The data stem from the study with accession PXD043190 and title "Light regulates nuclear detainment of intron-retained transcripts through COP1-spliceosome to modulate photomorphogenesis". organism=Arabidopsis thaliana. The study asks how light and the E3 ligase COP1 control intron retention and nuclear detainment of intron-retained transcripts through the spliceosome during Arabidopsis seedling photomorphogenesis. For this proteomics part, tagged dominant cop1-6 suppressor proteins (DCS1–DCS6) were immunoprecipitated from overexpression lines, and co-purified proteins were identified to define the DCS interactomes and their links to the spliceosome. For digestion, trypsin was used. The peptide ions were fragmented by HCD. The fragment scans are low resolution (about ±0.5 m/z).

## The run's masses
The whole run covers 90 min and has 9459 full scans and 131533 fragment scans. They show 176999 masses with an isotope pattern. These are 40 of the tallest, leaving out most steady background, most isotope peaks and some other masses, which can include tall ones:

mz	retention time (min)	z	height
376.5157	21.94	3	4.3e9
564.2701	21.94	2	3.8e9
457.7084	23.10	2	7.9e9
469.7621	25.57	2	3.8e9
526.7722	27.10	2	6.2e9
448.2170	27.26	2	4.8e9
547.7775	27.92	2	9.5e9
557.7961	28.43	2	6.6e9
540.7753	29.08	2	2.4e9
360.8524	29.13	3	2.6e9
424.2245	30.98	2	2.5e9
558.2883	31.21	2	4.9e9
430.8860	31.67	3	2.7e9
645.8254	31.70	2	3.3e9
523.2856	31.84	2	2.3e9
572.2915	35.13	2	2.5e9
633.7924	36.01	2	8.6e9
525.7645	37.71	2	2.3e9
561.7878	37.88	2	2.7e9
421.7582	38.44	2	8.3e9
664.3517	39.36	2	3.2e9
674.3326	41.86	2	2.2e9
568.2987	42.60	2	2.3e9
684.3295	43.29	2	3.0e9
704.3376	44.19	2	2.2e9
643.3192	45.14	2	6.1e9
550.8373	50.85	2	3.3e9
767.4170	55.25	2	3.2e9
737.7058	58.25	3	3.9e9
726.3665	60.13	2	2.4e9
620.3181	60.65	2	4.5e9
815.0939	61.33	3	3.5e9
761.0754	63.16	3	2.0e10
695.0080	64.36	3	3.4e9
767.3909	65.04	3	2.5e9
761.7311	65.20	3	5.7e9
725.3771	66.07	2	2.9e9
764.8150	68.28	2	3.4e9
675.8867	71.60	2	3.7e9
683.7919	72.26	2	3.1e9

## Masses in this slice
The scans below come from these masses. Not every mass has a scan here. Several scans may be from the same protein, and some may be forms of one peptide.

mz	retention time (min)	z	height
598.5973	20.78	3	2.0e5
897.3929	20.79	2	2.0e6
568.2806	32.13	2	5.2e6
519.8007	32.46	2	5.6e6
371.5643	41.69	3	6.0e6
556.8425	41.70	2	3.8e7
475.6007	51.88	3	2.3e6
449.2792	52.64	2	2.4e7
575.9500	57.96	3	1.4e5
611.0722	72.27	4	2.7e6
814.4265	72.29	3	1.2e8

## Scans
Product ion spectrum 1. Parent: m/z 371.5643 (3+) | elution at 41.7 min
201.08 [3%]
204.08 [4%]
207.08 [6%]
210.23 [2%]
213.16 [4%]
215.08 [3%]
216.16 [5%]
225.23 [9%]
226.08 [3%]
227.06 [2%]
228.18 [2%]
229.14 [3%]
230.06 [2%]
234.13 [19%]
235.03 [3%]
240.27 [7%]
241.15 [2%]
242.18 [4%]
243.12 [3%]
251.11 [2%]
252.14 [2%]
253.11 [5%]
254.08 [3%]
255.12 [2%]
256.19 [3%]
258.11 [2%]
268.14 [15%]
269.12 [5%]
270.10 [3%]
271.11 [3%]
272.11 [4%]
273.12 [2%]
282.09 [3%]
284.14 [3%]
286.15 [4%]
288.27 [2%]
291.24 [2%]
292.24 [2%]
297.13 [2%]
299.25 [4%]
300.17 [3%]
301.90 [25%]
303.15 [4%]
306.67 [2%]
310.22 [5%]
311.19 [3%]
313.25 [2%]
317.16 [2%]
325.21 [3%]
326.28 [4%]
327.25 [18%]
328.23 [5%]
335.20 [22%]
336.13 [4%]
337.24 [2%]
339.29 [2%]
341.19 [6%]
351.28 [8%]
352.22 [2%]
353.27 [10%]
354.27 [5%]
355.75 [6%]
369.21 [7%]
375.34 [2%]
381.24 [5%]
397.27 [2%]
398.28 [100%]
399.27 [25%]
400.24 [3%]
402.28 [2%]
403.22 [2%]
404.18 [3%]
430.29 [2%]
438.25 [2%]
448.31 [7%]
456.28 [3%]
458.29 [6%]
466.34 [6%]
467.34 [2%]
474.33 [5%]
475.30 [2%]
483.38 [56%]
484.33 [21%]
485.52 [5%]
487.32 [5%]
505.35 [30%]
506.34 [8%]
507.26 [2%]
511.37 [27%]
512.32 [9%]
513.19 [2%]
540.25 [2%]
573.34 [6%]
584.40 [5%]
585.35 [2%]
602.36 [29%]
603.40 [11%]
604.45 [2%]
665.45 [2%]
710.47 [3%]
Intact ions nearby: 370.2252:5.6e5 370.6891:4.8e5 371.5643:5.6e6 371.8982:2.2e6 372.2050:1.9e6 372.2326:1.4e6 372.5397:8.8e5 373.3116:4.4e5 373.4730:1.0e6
Peak assignments:
  398.28 b(4)
  483.38 a(5) or b(10)^2+
  505.35 y(5)
  602.36 y(6)
  511.37 b(5)
  301.90 y(6)^2+
  399.27 b(4) M+1
  335.20 y(3)
  234.13 y(2)
  327.25 b(3)
  603.40 y(6) M+1
  512.32 b(5) M+1
  506.34 y(5) M+1
  448.31 y(4)
  299.25 a(3)
  665.45 b(7)
ID: RLGALPGLTSK [very high, 99%]

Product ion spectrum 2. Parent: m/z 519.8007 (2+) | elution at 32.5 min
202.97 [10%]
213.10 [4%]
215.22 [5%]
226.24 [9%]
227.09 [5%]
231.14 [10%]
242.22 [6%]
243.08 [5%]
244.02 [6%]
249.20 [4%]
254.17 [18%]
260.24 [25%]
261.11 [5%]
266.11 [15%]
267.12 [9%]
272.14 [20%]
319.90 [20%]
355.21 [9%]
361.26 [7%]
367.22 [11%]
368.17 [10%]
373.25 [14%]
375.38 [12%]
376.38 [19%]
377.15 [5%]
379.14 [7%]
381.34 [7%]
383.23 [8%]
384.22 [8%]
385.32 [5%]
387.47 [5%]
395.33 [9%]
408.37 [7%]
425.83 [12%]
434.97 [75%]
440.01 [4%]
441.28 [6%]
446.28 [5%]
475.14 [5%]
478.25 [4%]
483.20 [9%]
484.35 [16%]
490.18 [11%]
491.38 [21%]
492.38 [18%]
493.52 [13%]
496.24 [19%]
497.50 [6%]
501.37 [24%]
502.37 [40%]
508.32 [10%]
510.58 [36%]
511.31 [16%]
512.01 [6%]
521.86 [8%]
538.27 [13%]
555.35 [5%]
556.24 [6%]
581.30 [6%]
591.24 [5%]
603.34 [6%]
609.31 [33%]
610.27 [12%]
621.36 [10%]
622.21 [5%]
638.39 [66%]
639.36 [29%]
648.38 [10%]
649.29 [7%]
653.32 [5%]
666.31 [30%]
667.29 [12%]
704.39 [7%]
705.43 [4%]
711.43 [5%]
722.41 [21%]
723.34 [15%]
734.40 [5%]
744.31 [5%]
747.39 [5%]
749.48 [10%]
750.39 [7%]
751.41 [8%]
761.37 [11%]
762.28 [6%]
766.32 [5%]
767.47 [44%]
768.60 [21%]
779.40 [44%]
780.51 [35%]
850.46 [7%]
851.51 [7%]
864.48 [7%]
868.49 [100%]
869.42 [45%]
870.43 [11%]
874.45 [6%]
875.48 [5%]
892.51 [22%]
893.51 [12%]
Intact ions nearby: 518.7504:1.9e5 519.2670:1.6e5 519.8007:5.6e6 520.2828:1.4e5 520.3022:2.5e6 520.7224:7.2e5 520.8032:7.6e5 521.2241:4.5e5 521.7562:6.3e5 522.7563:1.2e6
Peak assignments:
  868.49 y(7)
  434.97 y(7)^2+
  638.39 y(5)
  869.42 y(7) M+1
  767.47 y(6)
  779.40 b(7)
  510.58 prec-H2O^2+
  666.31 b(6)
  639.36 y(5) M+1
  260.24 y(2)
  501.37 y(4)
  892.51 b(8)
  491.38 y(8)^2+
  768.60 y(6) M+1
  272.14 b(3)
  319.90 y(5)^2+
  254.17 b(3)-H2O
  484.35 y(4)-NH3
  373.25 y(3)
  538.27 b(5)
  667.29 b(6) M+1
  893.51 b(8) M+1
  761.37 b(7)-H2O
  621.36 y(5)-NH3
  648.38 b(6)-H2O
  751.41 a(7)
  383.23 b(4)-H2O
  851.51 y(7)-NH3
  850.46 y(7)-H2O
  864.48 a(8)
  874.45 b(8)-H2O
  242.22 y(2)-H2O
  622.21 y(5)-NH3 M+1
ID: GLTEHQLLK [very high, 99%]

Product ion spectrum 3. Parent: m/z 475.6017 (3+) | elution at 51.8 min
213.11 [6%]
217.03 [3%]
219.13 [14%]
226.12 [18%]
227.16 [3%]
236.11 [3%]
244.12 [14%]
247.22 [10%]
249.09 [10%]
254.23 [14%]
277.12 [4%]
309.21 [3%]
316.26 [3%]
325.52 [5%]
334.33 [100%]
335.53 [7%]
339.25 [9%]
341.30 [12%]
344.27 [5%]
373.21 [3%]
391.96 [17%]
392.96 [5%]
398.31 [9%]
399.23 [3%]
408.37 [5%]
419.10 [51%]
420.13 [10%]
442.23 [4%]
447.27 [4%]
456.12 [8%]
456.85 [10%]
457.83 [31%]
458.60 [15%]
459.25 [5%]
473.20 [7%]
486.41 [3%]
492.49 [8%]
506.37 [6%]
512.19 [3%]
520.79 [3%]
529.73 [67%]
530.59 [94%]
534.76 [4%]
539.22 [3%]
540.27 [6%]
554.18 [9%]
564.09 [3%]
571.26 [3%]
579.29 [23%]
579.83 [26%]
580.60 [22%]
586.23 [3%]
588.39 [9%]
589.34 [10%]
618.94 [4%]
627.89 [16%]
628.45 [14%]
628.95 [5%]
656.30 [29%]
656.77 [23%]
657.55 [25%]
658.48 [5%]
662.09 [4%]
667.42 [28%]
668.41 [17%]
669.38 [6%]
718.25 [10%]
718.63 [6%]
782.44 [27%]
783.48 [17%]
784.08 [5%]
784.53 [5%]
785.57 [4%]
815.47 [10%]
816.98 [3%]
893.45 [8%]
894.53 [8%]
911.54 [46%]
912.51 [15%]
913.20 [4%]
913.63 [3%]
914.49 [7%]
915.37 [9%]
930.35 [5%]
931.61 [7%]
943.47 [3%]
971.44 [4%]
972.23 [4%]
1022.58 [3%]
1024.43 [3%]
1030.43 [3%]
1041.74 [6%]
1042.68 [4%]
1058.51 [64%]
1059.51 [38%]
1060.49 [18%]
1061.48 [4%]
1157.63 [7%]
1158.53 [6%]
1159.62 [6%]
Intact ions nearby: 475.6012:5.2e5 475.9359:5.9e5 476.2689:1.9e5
Peak assignments:
  334.33 y(6)^2+
  529.73 y(9)^2+
  1058.51 y(9)
  419.10 y(11)^3+
  911.54 y(8)
  1059.51 y(9) M+1
  656.30 y(12)^2+
  667.42 y(6)
  782.44 y(7)
  579.29 y(10)^2+
  226.12 y(2)-H2O
  783.48 y(7) M+1
  391.96 y(7)^2+
  627.89 y(11)^2+
  912.51 y(8) M+1
  244.12 y(2)
  341.30 y(3)
  339.25 a(4)
  398.31 y(4)
  554.18 y(5)
  1157.63 y(10)
  1158.53 y(10) M+1
  399.23 y(4) M+1
ID: LGPVFEDLRGPPK [very high, 99%]

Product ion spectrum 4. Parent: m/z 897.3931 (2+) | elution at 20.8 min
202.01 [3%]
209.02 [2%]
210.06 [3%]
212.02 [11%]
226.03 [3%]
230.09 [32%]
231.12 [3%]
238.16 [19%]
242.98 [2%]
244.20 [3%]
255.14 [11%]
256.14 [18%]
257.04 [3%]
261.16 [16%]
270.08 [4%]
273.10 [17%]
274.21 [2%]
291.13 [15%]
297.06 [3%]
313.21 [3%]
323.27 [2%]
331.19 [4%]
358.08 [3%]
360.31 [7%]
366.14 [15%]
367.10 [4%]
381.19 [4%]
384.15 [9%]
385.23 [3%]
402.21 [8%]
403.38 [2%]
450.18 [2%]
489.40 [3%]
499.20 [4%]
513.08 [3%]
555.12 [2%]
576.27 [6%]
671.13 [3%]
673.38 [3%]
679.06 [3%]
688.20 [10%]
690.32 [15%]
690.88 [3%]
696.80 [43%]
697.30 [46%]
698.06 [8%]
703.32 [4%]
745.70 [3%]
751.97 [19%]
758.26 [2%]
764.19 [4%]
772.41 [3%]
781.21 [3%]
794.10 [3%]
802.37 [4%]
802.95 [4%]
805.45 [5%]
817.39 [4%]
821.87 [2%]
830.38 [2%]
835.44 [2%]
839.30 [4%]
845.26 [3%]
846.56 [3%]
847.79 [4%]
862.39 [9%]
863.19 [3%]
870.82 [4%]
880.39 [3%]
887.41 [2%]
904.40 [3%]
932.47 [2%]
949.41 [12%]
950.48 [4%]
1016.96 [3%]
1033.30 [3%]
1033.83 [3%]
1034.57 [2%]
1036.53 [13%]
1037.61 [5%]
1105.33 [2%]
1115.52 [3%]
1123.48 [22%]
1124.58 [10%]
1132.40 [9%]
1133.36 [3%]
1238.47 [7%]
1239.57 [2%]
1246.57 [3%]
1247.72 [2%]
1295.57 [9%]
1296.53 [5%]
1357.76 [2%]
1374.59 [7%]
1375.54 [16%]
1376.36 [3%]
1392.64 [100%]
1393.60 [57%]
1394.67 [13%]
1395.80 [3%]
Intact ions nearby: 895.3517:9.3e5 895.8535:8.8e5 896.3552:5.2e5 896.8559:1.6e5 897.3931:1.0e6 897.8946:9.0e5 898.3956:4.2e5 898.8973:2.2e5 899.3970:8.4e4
Peak assignments:
  1392.64 y(14)
  1393.60 y(14) M+1
  696.80 y(14)^2+
  1123.48 y(11)
  751.97 y(15)-H2O^2+
  256.14 b(3)-H2O
  1375.54 y(14)-NH3
  261.16 y(2)
  690.32 y(6)
  1036.53 y(10)
  949.41 y(9)
  1124.58 y(11) M+1
  862.39 y(8)
  1295.57 y(13)
  384.15 b(4)-H2O
  402.21 b(4)
  1238.47 y(12)
  360.31 y(3)
  1374.59 y(14)-H2O
  576.27 y(5)
  1296.53 y(13) M+1
  1037.61 y(10) M+1
  805.45 y(7)
  499.20 b(5)
  950.48 y(9) M+1
  817.39 a(9)
  1376.36 y(14)-NH3 M+1
  244.20 y(2)-NH3
  673.38 y(6)-NH3
  863.19 y(8) M+1
  904.40 a(10)
  489.40 y(4)
  403.38 b(4) M+1
  1239.57 y(12) M+1
  758.26 b(8)
ID: ATTQPGDSSSGDNSEVNK [very high, 99%]

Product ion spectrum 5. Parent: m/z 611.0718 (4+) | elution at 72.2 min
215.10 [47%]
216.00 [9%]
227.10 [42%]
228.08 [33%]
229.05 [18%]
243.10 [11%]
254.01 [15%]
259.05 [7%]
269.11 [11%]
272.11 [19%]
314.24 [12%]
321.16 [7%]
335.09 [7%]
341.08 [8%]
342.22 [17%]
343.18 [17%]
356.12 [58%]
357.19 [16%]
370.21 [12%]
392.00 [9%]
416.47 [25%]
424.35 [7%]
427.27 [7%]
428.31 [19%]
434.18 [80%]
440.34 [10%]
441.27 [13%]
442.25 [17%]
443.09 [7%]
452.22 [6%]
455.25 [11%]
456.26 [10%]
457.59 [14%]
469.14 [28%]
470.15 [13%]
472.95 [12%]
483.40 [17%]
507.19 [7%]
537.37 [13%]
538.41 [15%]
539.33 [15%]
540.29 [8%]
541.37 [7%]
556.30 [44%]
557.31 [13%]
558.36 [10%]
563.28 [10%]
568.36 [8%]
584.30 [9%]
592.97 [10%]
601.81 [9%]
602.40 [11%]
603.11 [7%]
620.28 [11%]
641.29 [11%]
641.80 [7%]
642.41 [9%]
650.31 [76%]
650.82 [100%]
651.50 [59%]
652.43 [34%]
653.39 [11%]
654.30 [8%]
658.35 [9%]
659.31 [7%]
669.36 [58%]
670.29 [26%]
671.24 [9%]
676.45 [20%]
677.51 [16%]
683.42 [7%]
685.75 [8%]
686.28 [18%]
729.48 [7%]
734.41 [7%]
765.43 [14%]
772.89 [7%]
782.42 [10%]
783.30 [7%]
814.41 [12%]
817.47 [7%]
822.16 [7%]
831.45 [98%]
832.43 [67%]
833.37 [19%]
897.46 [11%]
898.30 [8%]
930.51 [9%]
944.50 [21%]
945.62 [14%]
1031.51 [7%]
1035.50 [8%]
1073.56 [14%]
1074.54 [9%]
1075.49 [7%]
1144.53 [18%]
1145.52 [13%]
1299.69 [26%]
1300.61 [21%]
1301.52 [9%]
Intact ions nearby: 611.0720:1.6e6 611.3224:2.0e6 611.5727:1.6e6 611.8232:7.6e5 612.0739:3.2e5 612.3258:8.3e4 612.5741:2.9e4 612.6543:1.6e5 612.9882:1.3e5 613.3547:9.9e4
Peak assignments:
  650.82 y(11)^2+
  831.45 y(7)
  434.18 y(11)^3+
  832.43 y(7) M+1
  669.36 b(6)
  215.10 b(2)
  556.30 b(5)
  1299.69 y(11)
  670.29 b(6) M+1
  1300.61 y(11) M+1
  944.50 y(8)
  483.40 y(4)
  442.25 b(4)
  1073.56 y(9)
  945.62 y(8) M+1
  765.43 b(7)-NH3
  537.37 y(9)^2+
  557.31 b(5) M+1
  814.41 y(7)-NH3
  370.21 y(3)
  472.95 y(8)^2+
  314.24 b(3)
  897.46 b(8)
  620.28 y(5) or b(12)^2+
  269.11 y(2)
  782.42 b(7)
  601.81 y(10)^2+
  1074.54 y(9) M+1
  898.30 b(8) M+1
  685.75 y(12)^2+
  772.89 y(14)^2+
  729.48 y(13)^2+
  734.41 y(6)
  443.09 b(4) M+1
ID: TLVQNLLDSSAPEELPNHLTLH [very high, 99%]

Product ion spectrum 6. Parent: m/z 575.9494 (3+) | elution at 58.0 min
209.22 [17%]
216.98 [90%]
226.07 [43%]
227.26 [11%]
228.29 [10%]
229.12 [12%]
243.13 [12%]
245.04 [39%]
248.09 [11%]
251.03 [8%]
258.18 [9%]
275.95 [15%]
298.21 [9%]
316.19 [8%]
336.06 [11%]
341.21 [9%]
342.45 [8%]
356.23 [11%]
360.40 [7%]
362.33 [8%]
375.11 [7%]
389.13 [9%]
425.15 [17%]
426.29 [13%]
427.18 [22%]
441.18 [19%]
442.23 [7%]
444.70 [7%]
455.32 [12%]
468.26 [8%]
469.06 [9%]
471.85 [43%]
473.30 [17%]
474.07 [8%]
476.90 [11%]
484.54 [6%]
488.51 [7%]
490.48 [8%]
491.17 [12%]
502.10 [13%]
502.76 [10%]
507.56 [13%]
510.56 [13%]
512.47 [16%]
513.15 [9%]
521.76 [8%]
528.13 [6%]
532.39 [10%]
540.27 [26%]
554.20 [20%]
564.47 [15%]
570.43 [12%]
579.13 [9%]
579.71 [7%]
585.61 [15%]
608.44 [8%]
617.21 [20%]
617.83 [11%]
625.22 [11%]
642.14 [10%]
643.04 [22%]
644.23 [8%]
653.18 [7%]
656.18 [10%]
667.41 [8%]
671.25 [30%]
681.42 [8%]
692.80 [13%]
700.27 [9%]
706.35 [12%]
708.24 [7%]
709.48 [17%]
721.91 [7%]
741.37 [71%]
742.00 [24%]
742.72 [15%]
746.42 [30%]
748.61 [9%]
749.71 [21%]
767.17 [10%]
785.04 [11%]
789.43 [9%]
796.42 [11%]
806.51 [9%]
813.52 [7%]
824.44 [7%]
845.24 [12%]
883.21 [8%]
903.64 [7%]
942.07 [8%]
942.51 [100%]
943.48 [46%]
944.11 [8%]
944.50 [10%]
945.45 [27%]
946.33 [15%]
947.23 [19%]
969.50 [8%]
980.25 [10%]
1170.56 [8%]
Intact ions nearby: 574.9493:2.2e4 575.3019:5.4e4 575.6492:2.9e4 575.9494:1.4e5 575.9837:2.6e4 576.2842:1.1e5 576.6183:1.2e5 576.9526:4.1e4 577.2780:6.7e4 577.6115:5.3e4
Peak assignments:
  942.51 y(8)
  216.98 a(2)
  741.37 y(13)^2+
  943.48 y(8) M+1
  471.85 y(8)^2+
  245.04 b(2)
  746.42 y(6)
  671.25 b(6)
  617.21 y(5)
  441.18 b(8)^2+
  706.35 y(12)^2+
  258.18 y(2)-H2O
  389.13 y(3)
  316.19 b(3)
  653.18 b(6)-H2O
ID: DEAM(ox)AHIPVEDLIEK [very high, 99%]

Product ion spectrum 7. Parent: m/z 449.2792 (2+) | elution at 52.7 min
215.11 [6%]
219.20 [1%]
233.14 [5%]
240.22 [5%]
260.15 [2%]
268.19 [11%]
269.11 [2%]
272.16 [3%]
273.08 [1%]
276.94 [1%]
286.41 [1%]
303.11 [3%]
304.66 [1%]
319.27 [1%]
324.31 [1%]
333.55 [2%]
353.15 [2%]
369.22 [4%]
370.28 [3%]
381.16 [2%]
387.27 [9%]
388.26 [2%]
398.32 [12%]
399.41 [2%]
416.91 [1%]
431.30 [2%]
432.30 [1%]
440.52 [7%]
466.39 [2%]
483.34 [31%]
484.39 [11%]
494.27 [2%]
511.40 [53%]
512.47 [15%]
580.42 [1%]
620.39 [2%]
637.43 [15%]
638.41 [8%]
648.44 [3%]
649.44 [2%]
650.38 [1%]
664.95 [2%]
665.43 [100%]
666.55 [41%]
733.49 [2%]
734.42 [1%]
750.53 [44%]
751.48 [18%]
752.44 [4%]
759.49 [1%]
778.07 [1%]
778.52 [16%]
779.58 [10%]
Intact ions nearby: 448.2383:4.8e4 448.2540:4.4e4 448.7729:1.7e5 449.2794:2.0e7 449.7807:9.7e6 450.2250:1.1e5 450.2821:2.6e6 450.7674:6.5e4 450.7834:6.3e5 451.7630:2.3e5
Relative to scan 1, the neutral mass is about 215.13 Da lighter. Recurring here: scan 1's b(4), b(5) and b(7). Shifted by that mass: that scan's y(4) to 233.14 (y(2) here), y(6) to 387.27 (y(4) here).
Peak assignments:
  665.43 b(7)
  511.40 b(5)
  750.53 a(8)
  666.55 b(7) M+1
  778.52 b(8)
  512.47 b(5) M+1
  637.43 a(7)
  398.32 b(4)
  387.27 y(4)
  440.52 prec-H2O^2+
  215.11 y(2)-H2O
  233.14 y(2)
  369.22 y(4)-H2O
  648.44 b(7)-NH3
  272.16 y(3)-H2O
  494.27 b(5)-NH3
  399.41 b(4) M+1
  381.16 b(4)-NH3
  388.26 y(4) M+1
  649.44 b(7)-NH3 M+1
ID: RLGALPGLT [very high, 99%]

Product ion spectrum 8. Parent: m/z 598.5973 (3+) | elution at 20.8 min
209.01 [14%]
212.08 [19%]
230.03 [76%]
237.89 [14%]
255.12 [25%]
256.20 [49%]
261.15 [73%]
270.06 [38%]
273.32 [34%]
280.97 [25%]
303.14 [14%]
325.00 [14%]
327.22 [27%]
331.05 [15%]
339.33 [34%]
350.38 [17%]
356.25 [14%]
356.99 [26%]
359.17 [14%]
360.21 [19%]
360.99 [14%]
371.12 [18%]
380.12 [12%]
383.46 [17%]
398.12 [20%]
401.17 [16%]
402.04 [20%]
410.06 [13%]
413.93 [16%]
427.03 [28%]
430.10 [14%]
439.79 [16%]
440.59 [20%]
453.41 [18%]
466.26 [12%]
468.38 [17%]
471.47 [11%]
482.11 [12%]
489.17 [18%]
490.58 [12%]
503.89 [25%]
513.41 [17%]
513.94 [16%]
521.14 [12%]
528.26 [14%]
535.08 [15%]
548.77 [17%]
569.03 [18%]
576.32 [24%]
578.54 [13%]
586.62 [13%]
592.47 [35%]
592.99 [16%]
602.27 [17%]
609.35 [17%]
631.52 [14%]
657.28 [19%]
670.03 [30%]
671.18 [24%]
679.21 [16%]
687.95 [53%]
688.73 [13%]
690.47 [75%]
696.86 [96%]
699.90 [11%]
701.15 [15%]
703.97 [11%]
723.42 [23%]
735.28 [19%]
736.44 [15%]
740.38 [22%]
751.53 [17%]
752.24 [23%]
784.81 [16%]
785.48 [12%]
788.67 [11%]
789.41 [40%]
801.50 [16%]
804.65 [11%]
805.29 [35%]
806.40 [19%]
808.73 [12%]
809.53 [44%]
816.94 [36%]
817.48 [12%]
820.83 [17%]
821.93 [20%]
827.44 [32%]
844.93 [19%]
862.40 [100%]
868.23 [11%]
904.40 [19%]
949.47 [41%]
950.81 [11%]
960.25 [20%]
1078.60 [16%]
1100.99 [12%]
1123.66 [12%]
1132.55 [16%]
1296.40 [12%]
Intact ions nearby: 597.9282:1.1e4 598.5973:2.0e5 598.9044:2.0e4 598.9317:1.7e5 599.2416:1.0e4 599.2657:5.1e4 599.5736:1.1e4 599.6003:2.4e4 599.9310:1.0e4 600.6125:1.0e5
The same neutral mass as scan 4, at another charge and at about the same time. The peaks in common include that scan's y(3), y(4), y(5), y(6), y(7), y(8), y(9) and y(14)^2+.
Peak assignments:
  862.40 y(8)
  696.86 y(14)^2+
  690.47 y(6)
  261.15 y(2)
  949.47 y(9)
  805.29 y(7)
  576.32 y(5)
  740.38 b(8)-H2O
  806.40 y(7) M+1
  360.21 y(3)
  489.17 y(4)
  528.26 a(6)
ID: ATTQPGDSSSGDNSEVNK [very high, 99%]

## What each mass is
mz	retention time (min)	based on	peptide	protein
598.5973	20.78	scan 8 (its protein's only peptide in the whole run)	ATTQPGDSSSGDNSEVNK	Transmembrane protein (A0A178V951) (rests on one peptide)
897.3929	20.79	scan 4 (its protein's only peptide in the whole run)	ATTQPGDSSSGDNSEVNK	Transmembrane protein (A0A178V951) (rests on one peptide)
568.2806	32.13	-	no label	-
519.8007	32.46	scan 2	GLTEHQLLK	rps4
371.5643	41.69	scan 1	RLGALPGLTSK	rps4
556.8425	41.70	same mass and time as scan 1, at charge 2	RLGALPGLTSK	rps4
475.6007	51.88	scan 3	LGPVFEDLRGPPK	Uncharacterized protein T24C20_80 (Q9STR8)
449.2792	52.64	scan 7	RLGALPGLT	rps4
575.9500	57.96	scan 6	DEAM(ox)AHIPVEDLIEK	AHA3
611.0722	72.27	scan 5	TLVQNLLDSSAPEELPNHLTLH	rps4
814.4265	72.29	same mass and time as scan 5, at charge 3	TLVQNLLDSSAPEELPNHLTLH	rps4

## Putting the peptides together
- Scans 1, 2, 5 and 7: 4 peptides of Small ribosomal subunit protein uS4c (rps4, P56799). These scans cover residues 14-24, 59-67 and 146-167 of its 201 residues.